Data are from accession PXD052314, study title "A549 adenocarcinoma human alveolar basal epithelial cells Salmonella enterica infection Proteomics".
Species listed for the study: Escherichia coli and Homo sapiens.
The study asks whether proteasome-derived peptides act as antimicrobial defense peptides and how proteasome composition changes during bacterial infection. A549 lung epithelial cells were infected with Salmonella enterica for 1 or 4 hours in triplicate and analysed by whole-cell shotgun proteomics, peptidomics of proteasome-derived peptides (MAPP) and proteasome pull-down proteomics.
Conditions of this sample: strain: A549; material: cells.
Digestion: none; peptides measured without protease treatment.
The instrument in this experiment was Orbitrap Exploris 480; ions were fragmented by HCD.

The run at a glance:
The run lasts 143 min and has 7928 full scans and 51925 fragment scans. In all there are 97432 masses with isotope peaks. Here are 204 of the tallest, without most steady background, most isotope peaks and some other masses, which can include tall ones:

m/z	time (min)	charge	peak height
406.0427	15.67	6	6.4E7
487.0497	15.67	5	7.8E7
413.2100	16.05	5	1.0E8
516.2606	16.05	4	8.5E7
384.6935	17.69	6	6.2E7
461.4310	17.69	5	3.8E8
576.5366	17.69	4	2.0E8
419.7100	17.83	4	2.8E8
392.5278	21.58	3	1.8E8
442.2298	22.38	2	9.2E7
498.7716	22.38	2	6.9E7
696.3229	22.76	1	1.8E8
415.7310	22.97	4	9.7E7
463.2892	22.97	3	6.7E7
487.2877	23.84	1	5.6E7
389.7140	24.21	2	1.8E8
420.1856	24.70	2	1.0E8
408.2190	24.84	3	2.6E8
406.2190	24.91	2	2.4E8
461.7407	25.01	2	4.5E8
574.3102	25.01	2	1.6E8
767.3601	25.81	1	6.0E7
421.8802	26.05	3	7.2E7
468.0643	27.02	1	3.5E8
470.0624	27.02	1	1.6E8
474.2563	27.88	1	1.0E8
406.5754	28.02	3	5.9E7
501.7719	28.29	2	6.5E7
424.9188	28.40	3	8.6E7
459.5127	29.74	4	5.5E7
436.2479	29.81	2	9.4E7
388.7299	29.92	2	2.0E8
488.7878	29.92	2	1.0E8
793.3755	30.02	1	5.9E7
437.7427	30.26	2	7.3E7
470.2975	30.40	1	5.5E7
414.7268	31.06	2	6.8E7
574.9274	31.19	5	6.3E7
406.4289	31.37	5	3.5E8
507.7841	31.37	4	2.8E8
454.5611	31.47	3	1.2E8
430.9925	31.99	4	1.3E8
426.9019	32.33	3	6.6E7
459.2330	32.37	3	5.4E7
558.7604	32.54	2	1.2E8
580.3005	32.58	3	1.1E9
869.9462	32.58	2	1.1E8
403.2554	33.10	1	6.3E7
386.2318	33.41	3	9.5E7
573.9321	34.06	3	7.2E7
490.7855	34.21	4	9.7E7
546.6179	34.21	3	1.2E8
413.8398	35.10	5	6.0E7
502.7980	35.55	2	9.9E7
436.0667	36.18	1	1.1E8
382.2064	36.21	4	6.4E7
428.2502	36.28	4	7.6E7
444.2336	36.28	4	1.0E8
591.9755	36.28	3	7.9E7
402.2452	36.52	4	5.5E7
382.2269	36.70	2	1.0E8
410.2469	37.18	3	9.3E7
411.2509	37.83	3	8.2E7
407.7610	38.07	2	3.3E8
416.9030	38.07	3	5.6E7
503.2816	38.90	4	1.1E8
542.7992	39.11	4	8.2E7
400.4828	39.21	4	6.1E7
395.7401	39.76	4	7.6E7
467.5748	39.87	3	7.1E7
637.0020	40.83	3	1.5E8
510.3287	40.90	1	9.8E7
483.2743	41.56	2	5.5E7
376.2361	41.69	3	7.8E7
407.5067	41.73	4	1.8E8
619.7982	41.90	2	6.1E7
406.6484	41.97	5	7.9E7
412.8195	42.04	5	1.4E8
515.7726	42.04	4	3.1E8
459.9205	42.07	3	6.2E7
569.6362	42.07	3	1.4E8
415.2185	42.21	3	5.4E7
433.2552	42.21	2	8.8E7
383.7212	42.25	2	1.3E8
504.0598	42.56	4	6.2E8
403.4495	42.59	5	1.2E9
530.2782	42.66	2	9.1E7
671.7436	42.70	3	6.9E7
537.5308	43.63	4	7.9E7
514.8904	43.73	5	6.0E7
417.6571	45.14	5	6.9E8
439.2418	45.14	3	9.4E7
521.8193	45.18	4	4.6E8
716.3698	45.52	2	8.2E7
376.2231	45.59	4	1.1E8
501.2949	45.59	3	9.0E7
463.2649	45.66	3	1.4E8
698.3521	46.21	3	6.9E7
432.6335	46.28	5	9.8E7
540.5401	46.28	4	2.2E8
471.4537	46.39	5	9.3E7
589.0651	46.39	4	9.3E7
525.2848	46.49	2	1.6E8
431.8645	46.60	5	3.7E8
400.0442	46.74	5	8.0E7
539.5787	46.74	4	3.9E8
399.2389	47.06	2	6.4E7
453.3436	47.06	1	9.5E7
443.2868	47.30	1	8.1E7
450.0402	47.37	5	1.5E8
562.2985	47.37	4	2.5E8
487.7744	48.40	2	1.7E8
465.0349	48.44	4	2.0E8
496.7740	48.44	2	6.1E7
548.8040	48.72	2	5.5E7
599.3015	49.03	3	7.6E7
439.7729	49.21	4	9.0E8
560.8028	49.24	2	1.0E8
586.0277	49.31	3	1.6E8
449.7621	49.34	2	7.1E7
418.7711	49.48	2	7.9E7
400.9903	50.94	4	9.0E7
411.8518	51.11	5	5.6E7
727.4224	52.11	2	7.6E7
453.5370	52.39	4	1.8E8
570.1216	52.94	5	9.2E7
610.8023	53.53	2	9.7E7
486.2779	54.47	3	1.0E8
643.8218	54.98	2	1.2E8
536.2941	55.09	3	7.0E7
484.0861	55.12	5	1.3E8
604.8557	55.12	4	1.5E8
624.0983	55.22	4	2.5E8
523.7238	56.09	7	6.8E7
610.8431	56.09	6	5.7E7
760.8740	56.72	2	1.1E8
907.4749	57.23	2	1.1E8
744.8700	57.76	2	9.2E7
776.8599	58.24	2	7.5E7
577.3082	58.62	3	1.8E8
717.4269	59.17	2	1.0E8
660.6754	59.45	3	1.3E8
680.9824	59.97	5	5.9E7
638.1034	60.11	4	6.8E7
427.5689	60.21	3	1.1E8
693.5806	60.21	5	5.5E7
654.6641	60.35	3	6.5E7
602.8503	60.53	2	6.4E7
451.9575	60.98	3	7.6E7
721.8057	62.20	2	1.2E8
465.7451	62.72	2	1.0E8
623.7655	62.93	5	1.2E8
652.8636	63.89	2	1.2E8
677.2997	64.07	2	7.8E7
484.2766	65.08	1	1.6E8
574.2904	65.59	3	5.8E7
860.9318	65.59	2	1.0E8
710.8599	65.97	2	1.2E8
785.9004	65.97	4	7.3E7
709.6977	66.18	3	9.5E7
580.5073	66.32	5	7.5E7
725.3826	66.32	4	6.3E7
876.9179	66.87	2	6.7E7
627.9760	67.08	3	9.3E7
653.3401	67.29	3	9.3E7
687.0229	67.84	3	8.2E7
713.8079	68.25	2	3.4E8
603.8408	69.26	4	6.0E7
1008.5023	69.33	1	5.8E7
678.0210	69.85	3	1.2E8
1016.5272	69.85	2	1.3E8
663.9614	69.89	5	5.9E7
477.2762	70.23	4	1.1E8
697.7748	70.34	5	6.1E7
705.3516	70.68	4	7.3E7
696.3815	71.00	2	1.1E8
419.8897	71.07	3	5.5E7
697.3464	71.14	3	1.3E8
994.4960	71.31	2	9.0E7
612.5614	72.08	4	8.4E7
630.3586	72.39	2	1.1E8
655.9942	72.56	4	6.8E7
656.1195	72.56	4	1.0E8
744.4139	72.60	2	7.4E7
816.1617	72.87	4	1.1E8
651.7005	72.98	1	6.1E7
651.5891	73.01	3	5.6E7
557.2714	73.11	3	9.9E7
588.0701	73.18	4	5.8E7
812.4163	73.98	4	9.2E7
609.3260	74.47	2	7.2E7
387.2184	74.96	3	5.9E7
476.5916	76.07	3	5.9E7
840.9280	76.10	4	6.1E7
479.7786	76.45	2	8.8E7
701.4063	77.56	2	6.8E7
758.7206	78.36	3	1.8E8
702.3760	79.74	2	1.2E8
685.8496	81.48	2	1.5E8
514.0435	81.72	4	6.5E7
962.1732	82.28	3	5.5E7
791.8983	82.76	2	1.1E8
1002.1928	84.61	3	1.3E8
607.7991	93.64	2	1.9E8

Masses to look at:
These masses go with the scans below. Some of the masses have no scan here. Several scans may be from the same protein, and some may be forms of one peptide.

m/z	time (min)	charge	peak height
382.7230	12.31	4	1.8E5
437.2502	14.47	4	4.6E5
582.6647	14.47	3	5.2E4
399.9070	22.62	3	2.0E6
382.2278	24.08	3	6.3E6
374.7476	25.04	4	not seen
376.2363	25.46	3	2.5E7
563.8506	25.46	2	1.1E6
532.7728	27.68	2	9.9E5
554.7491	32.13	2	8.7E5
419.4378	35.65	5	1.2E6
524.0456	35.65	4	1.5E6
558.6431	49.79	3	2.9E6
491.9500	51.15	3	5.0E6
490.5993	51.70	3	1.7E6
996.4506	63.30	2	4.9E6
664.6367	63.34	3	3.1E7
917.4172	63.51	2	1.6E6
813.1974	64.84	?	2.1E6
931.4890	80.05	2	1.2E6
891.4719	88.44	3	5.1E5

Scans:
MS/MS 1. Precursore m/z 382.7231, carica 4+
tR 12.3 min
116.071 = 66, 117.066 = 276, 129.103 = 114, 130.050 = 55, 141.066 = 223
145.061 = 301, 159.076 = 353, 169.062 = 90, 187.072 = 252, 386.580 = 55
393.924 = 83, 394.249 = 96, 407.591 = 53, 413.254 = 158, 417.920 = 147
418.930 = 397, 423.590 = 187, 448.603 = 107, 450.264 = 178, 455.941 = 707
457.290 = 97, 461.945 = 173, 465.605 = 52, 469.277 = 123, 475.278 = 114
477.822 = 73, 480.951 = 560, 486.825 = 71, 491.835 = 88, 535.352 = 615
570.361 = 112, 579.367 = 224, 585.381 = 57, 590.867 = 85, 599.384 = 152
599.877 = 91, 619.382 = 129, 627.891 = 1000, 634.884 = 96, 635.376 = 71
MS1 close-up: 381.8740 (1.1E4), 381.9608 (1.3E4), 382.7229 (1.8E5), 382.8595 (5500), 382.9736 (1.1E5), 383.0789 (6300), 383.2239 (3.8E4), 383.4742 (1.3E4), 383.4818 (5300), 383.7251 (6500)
Annotated peaks: y1 116.071 | y4 457.290 | y5 585.381 | y8(2+) 491.835 | y9(2+) 535.352 | y10(2+) 599.384 | y11(2+) 627.891 | y11(3+) 418.930 | y12(3+) 461.945 | y13(3+) 480.951 | b2 145.061 | y10-NH3(2+) 590.867 | y11-NH3(2+) 619.382 | a2 117.066 | int(GE-CO) 159.076 | int(GE-H2O) 169.062 | int(GE) 187.072
Plausible peptides:
1. SGEGQSLRKKGRKP (confidence 99%)
From: Ubiquitin recognition factor in ER-associated degradation protein 1 (UFD1, Q92890)

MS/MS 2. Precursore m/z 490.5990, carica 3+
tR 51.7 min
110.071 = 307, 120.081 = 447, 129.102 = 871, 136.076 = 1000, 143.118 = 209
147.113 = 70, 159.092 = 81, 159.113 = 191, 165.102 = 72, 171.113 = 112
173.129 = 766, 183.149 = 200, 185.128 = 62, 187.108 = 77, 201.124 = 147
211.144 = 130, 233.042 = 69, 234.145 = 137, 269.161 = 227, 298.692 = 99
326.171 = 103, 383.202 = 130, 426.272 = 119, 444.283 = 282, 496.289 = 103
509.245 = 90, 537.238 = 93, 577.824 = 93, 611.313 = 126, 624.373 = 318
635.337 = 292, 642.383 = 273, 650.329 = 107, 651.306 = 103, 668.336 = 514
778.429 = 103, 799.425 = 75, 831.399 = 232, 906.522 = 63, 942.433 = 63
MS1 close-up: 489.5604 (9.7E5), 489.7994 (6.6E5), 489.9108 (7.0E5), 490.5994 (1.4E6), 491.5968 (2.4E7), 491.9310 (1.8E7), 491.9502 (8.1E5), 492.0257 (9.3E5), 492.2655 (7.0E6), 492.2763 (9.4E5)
Annotated peaks: y1 147.113 | y2 234.145 | y5 650.329 | y6 778.429 | y7 906.522 | y9(2+) 577.824 | y10(2+) 635.337 | b2 201.124 | y1-H2O 129.102 | a2 173.129 | imm. F 120.081 | imm. W 159.092
Plausible peptides:
1. SLDTFKKMWVSK (confidence 99%)
From: Alpha-centractin (ACTR1A, P61163) (or a close relative)
Probable second peptide in the scan: KLTTPTYGDLNHL (3+, m/z 491.60): y2 269.161 | y3 383.202 | b4 444.283 | y4 496.289 | y5 611.313 | b6 642.383 | y6 668.336 | y7 831.399

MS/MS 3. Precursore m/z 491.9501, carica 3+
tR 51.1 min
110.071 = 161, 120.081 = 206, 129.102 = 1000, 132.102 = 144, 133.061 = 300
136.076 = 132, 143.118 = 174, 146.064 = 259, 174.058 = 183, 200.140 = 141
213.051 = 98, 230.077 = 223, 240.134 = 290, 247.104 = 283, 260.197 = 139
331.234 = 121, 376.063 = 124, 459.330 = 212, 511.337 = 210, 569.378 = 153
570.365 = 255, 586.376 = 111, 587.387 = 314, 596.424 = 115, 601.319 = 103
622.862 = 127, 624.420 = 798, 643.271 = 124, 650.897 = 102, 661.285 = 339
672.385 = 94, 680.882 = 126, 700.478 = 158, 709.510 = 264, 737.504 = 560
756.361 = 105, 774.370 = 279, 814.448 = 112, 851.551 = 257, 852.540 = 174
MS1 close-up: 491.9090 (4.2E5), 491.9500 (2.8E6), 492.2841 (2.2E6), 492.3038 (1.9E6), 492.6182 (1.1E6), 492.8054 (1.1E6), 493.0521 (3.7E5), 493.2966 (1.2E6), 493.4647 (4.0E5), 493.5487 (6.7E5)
Annotated peaks: y1 132.102 | y2 260.197 | y3 331.234 | y4 459.330 | y5 587.387 | y6 700.478 | y10(2+) 586.376 | y11(2+) 650.897 | b1 174.058 | b5 661.285 | b6 774.370 | y5-NH3 570.365 | b5-H2O 643.271 | b6-H2O 756.361 | a1 146.064
Plausible peptides:
1. (ac)-MEKTELIQKAKL (confidence 99%)
From: 14-3-3 protein theta (YWHAQ, P27348)

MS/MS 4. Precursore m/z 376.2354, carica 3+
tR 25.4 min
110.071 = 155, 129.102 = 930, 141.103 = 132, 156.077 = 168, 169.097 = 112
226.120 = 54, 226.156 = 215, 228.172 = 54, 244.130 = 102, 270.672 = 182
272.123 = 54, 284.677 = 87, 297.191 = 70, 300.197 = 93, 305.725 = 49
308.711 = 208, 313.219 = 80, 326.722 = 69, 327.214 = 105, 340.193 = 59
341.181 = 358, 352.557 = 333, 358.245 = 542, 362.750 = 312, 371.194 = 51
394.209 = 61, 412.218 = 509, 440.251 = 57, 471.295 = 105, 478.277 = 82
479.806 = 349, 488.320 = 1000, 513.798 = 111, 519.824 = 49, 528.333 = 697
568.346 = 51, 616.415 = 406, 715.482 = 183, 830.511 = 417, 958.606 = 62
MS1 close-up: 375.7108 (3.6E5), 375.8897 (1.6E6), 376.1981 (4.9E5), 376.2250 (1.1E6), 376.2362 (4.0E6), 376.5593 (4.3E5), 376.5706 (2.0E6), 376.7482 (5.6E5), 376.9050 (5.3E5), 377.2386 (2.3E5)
Annotated peaks: y4 488.320 | y5 616.415 | y5(2+) 308.711 | y6 715.482 | y6(2+) 358.245 | y7 830.511 | y8 958.606 | y8(2+) 479.806 | y9(2+) 528.333 | y9(3+) 352.557 | b2 169.097 | b3 297.191 | b4 412.218 | y4-NH3 471.295 | y5-NH3(2+) 300.197 | y9-NH3(2+) 519.824 | b4-H2O 394.209 | a2 141.103 | int(PK) 226.156 | int(VK) 228.172 | int(KD) 244.130 | int(PKD) 341.181 | int(PKDV) 440.251 | int(PKDVK) 568.346
Plausible peptides:
1. APKDVKIRIS (confidence 99%)
From: Alpha-centractin (ACTR1A, P61163)

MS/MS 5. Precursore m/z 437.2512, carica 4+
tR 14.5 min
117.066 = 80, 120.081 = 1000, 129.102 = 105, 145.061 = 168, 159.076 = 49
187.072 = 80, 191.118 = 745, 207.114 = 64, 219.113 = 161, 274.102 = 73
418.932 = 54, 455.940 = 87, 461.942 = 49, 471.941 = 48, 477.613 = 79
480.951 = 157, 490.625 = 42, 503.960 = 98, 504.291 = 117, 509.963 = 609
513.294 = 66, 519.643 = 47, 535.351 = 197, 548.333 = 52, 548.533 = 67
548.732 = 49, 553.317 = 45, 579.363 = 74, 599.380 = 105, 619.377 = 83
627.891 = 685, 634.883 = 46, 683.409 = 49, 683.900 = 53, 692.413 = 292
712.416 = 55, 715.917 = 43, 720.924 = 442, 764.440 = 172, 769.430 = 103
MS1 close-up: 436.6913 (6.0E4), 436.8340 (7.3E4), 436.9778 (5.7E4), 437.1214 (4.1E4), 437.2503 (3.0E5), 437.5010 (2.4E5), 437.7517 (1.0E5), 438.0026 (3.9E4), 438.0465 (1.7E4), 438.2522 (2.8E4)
Against scan 1, the neutral mass is about 218.11 Da heavier. The peaks in common include that scan's y9(2+), y10(2+), y11(2+), y11(3+), y12(3+) and y13(3+).
Annotated peaks: y9(2+) 535.351 | y10(2+) 599.380 | y11(2+) 627.891 | y11(3+) 418.932 | y12(2+) 692.413 | y12(3+) 461.942 | y13(2+) 720.924 | y13(3+) 480.951 | y14(2+) 764.440 | y14(3+) 509.963 | b2 219.113 | y11-NH3(2+) 619.377 | y12-H2O(2+) 683.409 | y12-NH3(2+) 683.900 | y13-NH3(2+) 712.416 | a2 191.118 | int(SG-CO) 117.066 | int(SG) 145.061 | int(GE-CO) 159.076 | int(GE) 187.072 | int(SGE) 274.102 | imm. F 120.081
Plausible peptides:
1. AFSGEGQSLRKKGRKP (confidence 90%)
From: Ubiquitin recognition factor in ER-associated degradation protein 1 (UFD1, Q92890)

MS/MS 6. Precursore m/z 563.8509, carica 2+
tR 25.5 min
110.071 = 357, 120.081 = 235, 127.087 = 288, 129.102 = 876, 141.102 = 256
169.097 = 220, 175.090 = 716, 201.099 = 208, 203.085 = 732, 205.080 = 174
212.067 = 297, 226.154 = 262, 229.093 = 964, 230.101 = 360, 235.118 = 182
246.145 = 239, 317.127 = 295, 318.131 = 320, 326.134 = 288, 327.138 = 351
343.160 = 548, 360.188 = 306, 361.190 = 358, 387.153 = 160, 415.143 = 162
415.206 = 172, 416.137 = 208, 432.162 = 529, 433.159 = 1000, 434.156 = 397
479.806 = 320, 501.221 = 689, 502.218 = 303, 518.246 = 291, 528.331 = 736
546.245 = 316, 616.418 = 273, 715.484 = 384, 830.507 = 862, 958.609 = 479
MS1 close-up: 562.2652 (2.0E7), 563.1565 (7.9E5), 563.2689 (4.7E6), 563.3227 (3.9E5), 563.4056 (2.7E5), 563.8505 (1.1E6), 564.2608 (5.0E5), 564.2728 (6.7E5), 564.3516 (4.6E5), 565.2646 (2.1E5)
Same neutral mass as scan 4, at another charge and at about the same time. Shared peaks include that scan's b2, y5, y6, y7, y8, y8(2+) and y9(2+).
Annotated peaks: y5 616.418 | y6 715.484 | y7 830.507 | y8 958.609 | y8(2+) 479.806 | y9(2+) 528.331 | b2 169.097 | a2 141.102
Plausible peptides:
1. APKDVKIRIS (confidence 99%)
From: Alpha-centractin (ACTR1A, P61163)

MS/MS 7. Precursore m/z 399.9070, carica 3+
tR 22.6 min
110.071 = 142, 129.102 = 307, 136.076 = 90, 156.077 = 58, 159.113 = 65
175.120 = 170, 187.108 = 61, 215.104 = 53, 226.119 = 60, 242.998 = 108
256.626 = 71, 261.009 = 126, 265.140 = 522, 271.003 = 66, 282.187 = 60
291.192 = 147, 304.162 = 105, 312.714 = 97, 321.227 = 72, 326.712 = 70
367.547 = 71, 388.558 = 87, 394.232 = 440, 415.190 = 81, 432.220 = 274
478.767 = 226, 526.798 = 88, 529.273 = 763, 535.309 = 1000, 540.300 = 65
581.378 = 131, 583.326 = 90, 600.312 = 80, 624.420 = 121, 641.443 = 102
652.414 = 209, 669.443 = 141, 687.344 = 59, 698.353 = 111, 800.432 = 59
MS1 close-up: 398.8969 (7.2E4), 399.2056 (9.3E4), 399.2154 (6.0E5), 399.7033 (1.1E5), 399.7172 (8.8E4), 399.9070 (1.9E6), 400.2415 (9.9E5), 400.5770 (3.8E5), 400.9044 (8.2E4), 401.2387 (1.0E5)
Annotated peaks: y1 175.120 | y2 304.162 | y3 432.220 | y4 529.273 | y4(2+) 265.140 | y5 600.312 | y6 687.344 | y7 800.432 | y8(2+) 478.767 | y9(2+) 535.309 | b6 669.443 | y3-NH3 415.190 | y4-NH3(2+) 256.626 | y9-NH3(2+) 526.798 | b5-NH3 581.378 | b5-NH3(2+) 291.192 | b6-NH3 652.414 | b6-NH3(2+) 326.712 | a6 641.443 | parent-NH3(3+) 394.232 | int(PQ) 226.119
Plausible peptides:
1. KIRISAPQER (confidence 99%)
From: Alpha-centractin (ACTR1A, P61163)

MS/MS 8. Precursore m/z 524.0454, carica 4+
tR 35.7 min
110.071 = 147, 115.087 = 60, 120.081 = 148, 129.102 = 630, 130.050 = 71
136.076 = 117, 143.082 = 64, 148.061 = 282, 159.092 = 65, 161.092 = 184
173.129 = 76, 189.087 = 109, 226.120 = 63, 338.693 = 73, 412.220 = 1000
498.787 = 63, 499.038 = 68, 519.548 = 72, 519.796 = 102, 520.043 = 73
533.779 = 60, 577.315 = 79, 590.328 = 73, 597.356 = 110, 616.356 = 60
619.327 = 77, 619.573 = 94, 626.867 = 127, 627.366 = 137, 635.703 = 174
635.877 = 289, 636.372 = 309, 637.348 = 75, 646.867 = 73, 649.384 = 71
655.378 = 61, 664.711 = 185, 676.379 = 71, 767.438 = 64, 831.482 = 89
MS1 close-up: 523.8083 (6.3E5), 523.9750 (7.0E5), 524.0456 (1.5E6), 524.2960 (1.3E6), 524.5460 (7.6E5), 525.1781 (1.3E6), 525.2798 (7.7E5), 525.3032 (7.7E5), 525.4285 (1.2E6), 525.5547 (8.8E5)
Annotated peaks: y1 148.061 | y6(2+) 412.220 | y8(2+) 533.779 | y9(2+) 590.328 | y10(2+) 646.867 | y12(2+) 767.438 | y13(2+) 831.482 | y14(3+) 597.356 | y15(3+) 635.703 | y16(3+) 664.711 | y16(4+) 498.787 | b2 189.087 | b11(2+) 635.877 | b15(3+) 616.356 | b16(3+) 649.384 | y1-H2O 130.050 | b6-H2O 655.378 | b11-H2O(2+) 626.867 | b11-NH3(2+) 627.366 | a2 161.092 | parent-H2O(4+) 519.548 | parent-NH3(4+) 519.796 | int(YREK) 577.315 | imm. Y 136.076 | y16(4+) iso1 499.038 | parent-NH3(4+) iso1 520.043
Plausible peptides:
1. TSDKKLQLIKDYREKVE (confidence 99%)
From: 14-3-3 protein theta (YWHAQ, P27348)

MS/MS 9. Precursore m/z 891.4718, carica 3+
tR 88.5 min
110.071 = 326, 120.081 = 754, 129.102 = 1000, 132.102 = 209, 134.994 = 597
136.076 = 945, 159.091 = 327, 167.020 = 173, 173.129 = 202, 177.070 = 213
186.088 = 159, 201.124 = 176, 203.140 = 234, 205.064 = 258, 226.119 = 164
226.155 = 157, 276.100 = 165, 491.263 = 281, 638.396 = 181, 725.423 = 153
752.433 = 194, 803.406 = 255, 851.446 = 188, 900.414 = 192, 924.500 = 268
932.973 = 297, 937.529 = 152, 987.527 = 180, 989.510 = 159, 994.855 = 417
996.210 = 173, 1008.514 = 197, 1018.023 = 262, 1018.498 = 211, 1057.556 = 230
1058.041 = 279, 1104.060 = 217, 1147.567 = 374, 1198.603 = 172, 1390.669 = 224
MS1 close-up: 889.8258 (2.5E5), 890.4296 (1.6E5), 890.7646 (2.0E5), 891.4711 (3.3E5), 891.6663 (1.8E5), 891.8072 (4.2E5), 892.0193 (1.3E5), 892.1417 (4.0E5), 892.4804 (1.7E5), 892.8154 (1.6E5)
Annotated peaks: y1 132.102 | y2 203.140 | b4 491.263 | b7 803.406 | b12 1390.669 | b19(2+) 1057.556 | imm. F 120.081
Plausible peptides:
1. SKFQPQSPDFLDITNPKAVLENAL (confidence 90%)
From: Ubiquitin recognition factor in ER-associated degradation protein 1 (UFD1, Q92890)

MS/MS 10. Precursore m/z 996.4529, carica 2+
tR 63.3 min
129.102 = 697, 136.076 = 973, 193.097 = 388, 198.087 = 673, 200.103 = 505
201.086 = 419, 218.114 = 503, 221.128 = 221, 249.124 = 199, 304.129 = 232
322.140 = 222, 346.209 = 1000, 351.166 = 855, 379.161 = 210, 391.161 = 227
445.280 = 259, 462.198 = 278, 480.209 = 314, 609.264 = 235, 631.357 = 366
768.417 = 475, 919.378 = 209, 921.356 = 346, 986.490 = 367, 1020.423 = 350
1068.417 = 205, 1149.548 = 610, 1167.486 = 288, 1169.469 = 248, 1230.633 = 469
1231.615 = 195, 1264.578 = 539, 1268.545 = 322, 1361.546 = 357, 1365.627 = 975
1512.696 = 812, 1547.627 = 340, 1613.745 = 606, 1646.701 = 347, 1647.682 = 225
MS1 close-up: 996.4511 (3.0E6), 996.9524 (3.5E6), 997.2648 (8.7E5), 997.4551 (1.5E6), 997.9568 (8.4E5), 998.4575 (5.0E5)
Annotated peaks: y2 218.114 | y10 1264.578 | y11 1365.627 | y12 1512.696 | y13 1613.745 | b4 379.161 | b5 480.209 | y2-H2O 200.103 | y2-NH3 201.086 | b3-H2O 198.087 | b5-H2O 462.198 | b6-H2O 609.264 | a4 351.166 | int(GYT-H2O) 304.129 | int(GYT) 322.140 | imm. Y 136.076
Plausible peptides:
1. ASGYTFTSYAM(ox)HWVRQA (confidence 90%)
From: Immunoglobulin heavy variable 1-3 (IGHV1-3, A0A0C4DH29)

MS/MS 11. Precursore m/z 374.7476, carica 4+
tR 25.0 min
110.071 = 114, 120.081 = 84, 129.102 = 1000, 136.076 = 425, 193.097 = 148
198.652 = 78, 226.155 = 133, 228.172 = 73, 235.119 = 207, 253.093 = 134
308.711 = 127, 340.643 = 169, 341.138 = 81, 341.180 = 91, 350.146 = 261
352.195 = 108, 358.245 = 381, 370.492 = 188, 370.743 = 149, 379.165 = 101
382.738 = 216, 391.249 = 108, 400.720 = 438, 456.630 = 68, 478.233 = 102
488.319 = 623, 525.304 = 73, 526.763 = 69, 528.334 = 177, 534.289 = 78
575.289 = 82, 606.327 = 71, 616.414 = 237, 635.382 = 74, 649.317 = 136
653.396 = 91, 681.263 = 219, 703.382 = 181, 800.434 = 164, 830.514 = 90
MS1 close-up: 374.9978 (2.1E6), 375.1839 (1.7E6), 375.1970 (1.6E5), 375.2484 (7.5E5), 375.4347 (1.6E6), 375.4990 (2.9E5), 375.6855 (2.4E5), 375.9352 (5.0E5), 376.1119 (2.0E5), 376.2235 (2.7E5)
Against scan 6, the neutral mass is about 369.27 Da heavier. Shared peaks include that scan's y5, y7 and y9(2+).
Annotated peaks: y4 488.319 | y5 616.414 | y5(2+) 308.711 | y6(2+) 358.245 | y7 830.514 | y9(2+) 528.334 | y12(3+) 456.630 | b2(2+) 129.102 | b7(2+) 391.249 | b7-NH3(2+) 382.738 | parent-NH3(4+) 370.492 | int(PK) 226.155 | int(VK) 228.172 | int(PKD) 341.180 | parent-NH3(4+) iso1 370.743
Plausible peptides:
1. KKLAPKDVKIRIS (confidence 99%)
From: Alpha-centractin (ACTR1A, P61163)
Probable second peptide in the scan: QGYPHDPPKVKCE (4+, m/z 375.18): y3 379.165 | y4 478.233 | y5 606.327 | y6 703.382 | y7 800.434

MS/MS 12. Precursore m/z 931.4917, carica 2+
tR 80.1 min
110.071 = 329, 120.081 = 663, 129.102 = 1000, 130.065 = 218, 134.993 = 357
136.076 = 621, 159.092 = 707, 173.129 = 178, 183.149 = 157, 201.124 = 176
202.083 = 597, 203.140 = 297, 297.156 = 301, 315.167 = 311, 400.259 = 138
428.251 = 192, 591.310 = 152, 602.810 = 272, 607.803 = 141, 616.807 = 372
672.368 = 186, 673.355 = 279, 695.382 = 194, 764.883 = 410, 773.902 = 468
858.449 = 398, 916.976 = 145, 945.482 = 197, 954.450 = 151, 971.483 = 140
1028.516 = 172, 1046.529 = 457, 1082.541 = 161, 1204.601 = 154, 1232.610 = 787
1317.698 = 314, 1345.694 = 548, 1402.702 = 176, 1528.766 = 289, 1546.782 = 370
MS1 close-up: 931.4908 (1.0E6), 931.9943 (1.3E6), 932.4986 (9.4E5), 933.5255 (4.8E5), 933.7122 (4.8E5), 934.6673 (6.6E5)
Annotated peaks: y2 203.140 | b3 297.156 | b6 695.382 | b7 858.449 | b8 945.482 | b9 1046.529 | b10 1232.610 | b10(2+) 616.807 | b11 1345.694 | b11(2+) 673.355 | b14 1546.782 | b9-H2O 1028.516 | b10-H2O(2+) 607.803 | b14-H2O 1528.766 | b14-H2O(2+) 764.883 | a11 1317.698 | int(SI-CO) 173.129 | int(SI) 201.124 | int(GGS) 202.083 | int(IGGS) 315.167 | imm. Y 136.076 | imm. W 159.092
Plausible peptides:
1. APQERLYSTWIGGSILA (confidence 99%)
From: Alpha-centractin (ACTR1A, P61163) (or a close relative)

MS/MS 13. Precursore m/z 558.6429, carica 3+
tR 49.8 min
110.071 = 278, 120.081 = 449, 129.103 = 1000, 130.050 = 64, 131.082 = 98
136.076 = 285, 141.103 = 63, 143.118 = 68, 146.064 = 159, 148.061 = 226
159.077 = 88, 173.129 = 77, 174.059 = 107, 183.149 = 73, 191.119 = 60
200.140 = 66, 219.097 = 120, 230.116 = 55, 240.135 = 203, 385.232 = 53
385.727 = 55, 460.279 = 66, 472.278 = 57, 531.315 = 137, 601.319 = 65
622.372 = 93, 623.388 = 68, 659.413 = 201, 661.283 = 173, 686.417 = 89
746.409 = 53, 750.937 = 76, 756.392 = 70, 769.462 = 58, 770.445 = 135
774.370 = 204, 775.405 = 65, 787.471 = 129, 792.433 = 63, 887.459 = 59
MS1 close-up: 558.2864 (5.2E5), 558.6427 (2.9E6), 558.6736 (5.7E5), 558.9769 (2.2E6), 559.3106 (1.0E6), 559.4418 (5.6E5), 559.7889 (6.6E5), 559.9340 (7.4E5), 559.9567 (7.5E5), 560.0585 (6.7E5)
Relative to scan 3, this peptide measures about 200.08 Da heavier. Recurring here: scan 3's b1, b5 and b6. Moved by the same mass, divided by the ion's charge: scan 3's y2 to 460.279 (y4 here), y3 to 531.315 (y5 here), y4 to 659.413 (y6 here), y5 to 787.471 (y7 here), y10(2+) to 686.417 (y12(2+) here).
Annotated peaks: y1 148.061 | y2 219.097 | y4 460.279 | y5 531.315 | y6 659.413 | y7 787.471 | y11(2+) 622.372 | y12(2+) 686.417 | y13(2+) 750.937 | b1 174.059 | b5 661.283 | b6 774.370 | b7 887.459 | y1-H2O 130.050 | y7-H2O 769.462 | y7-NH3 770.445 | y7-H2O(2+) 385.232 | y7-NH3(2+) 385.727 | a1 146.064 | int(KA) 200.140 | int(KTEL) 472.278
Plausible peptides:
1. (ac)-MEKTELIQKAKLAE (confidence 99%)
From: 14-3-3 protein theta (YWHAQ, P27348)

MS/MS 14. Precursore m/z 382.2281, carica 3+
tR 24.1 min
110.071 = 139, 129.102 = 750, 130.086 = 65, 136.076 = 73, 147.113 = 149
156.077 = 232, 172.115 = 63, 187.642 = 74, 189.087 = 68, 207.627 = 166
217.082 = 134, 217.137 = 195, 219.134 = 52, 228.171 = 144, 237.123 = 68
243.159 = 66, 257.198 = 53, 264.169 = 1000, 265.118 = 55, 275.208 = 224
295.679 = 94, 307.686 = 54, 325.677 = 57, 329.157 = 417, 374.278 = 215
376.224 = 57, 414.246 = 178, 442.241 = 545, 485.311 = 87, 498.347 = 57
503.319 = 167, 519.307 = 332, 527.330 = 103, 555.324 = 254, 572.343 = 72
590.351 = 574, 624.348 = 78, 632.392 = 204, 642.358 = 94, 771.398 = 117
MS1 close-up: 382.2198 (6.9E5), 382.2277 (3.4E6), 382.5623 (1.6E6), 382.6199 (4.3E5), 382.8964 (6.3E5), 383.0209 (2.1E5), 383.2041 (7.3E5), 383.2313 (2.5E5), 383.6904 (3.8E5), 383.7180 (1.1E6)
Annotated peaks: y1 147.113 | y2 275.208 | y3 374.278 | y3(2+) 187.642 | y4 503.319 | y5 590.351 | y5(2+) 295.679 | b3 329.157 | b4 442.241 | b5 555.324 | b6 642.358 | b7 771.398 | y1-H2O 129.102 | y1-NH3 130.086 | y2-H2O 257.198 | y4-H2O 485.311 | y4-H2O(2+) 243.159 | y5-H2O 572.343 | b3-H2O(2+) 156.077 | b6-H2O 624.348 | a4 414.246 | a5 527.330 | parent-H2O(3+) 376.224 | int(SE-CO) 189.087 | int(SE) 217.082 | int(VK) 228.171
Plausible peptides:
1. GDRLLSEVKK (confidence 99%)
From: Alpha-centractin (ACTR1A, P61163) (or a close relative)

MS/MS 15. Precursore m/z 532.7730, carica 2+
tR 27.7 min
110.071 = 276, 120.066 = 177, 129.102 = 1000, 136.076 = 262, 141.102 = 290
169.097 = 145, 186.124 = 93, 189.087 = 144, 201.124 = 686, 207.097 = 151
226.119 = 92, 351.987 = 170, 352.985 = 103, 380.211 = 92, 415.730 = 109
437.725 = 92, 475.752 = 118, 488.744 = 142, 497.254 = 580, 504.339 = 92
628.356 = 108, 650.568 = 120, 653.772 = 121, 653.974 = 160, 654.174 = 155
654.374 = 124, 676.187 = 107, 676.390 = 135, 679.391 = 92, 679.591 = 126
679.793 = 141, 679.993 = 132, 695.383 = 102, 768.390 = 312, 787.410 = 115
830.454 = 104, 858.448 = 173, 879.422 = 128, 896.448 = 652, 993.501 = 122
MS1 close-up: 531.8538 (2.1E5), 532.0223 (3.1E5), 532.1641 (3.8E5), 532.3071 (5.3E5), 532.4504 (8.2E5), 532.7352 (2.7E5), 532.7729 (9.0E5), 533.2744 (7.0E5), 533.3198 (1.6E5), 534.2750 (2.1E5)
Annotated peaks: y1 120.066 | y2 207.097 | y6 768.390 | y7 896.448 | y8 993.501 | y8(2+) 497.254 | b2 169.097 | b6 695.383 | b7 858.448 | y2-H2O 189.087 | y7-NH3 879.422 | y8-NH3(2+) 488.744 | a2 141.102 | a7 830.454 | int(PQ) 226.119 | int(PQERLY) 787.410 | imm. Y 136.076
Plausible peptides:
1. APQERLYST (confidence 99%)
From: Alpha-centractin (ACTR1A, P61163) (or a close relative)

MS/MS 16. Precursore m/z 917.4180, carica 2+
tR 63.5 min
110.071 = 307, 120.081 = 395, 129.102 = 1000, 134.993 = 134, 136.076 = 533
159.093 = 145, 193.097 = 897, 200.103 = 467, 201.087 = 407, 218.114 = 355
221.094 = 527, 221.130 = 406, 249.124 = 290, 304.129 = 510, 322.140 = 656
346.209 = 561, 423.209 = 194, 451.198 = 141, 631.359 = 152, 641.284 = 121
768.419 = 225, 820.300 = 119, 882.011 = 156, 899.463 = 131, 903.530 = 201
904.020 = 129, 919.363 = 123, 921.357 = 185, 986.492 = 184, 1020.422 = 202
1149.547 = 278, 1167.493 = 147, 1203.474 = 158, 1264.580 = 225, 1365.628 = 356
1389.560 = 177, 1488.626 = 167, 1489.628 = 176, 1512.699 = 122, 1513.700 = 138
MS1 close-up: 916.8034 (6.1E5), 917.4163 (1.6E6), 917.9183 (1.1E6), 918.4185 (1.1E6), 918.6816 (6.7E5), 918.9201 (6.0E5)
Relative to scan 10, the neutral mass is about 158.07 Da lighter. Shared peaks include that scan's y2, y10, y11 and y12. Moved by the same mass: scan 10's b4 to 221.094 (b2 here), b5 to 322.140 (b3 here).
Annotated peaks: y2 218.114 | y10 1264.580 | y11 1365.628 | y12 1512.699 | b2 221.094 | b3 322.140 | y2-H2O 200.103 | y2-NH3 201.087 | b3-H2O 304.129 | b4-H2O 451.198 | b9-H2O 1020.422 | a2 193.097 | int(TF-CO) 221.130 | int(TF) 249.124 | imm. H 110.071 | imm. F 120.081 | imm. Y 136.076 | imm. W 159.093 | y12 iso1 1513.700
Plausible peptides:
1. GYTFTSYAM(ox)HWVRQA (confidence 75%)
From: Immunoglobulin heavy variable 1-3 (IGHV1-3, A0A0C4DH29), if the peptide is right

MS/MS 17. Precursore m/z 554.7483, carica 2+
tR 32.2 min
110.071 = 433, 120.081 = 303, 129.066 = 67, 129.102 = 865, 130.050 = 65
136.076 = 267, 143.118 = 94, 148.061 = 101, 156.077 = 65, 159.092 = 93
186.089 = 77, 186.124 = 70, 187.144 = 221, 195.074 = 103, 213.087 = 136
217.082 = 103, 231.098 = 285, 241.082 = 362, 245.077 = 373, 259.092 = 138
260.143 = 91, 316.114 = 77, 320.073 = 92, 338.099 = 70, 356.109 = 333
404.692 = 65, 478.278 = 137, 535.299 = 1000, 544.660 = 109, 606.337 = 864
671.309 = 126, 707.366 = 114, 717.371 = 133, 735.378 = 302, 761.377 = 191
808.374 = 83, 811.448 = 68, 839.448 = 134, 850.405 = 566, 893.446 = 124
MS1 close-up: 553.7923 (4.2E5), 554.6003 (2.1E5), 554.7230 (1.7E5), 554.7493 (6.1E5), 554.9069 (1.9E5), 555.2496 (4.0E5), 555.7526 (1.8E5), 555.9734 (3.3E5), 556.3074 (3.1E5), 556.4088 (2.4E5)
Annotated peaks: y4 478.278 | y5 535.299 | y6 606.337 | y7 735.378 | y8 850.405 | b2 259.092 | y7-H2O 717.371 | b2-H2O 241.082 | b3-H2O 356.109 | a2 231.098 | int(AG) 129.066 | int(AGG) 186.089 | int(ED-CO) 217.082 | int(ED) 245.077 | int(DEA) 316.114 | imm. F 120.081
Plausible peptides:
1. EEDEAGGRFV (confidence 99%)
From: Ubiquitin recognition factor in ER-associated degradation protein 1 (UFD1, Q92890)

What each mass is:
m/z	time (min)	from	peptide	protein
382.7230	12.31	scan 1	SGEGQSLRKKGRKP	UFD1
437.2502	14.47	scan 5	AFSGEGQSLRKKGRKP	UFD1
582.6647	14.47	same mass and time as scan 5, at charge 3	AFSGEGQSLRKKGRKP	UFD1
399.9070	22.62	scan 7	KIRISAPQER	ACTR1A
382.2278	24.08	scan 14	GDRLLSEVKK	ACTR1A (or a close relative)
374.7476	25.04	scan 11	KKLAPKDVKIRIS	ACTR1A
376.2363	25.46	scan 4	APKDVKIRIS	ACTR1A
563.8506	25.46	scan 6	APKDVKIRIS	ACTR1A
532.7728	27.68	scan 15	APQERLYST	ACTR1A (or a close relative)
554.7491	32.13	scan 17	EEDEAGGRFV	UFD1
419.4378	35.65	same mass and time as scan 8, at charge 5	TSDKKLQLIKDYREKVE	YWHAQ
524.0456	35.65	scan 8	TSDKKLQLIKDYREKVE	YWHAQ
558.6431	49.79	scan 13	(ac)-MEKTELIQKAKLAE	YWHAQ
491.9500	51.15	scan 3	(ac)-MEKTELIQKAKL	YWHAQ
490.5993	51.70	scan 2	SLDTFKKMWVSK	ACTR1A (or a close relative)
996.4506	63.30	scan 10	ASGYTFTSYAM(ox)HWVRQA	IGHV1-3
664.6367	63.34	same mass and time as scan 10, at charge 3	ASGYTFTSYAM(ox)HWVRQA	IGHV1-3
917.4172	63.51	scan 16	GYTFTSYAM(ox)HWVRQA (uncertain)	IGHV1-3, if the peptide is right
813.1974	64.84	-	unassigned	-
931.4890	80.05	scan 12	APQERLYSTWIGGSILA	ACTR1A (or a close relative)
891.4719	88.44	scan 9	SKFQPQSPDFLDITNPKAVLENAL	UFD1

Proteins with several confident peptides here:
- Scans 1, 5, 9 and 17: 4 peptides of Ubiquitin recognition factor in ER-associated degradation protein 1 (UFD1, Q92890). These scans cover residues 123-146 and 282-307 of its 307 residues.
- Scans 2, 4, 6, 7, 11, 12, 14 and 15: 7 peptides of Alpha-centractin (ACTR1A, P61163). These scans cover residues 311-360 of its 376 residues. 4 of the peptides could also come from a close relative.
- Scans 3, 8 and 13: 3 peptides of 14-3-3 protein theta (YWHAQ, P27348). These scans cover residues 1-14 and 71-87 of its 245 residues.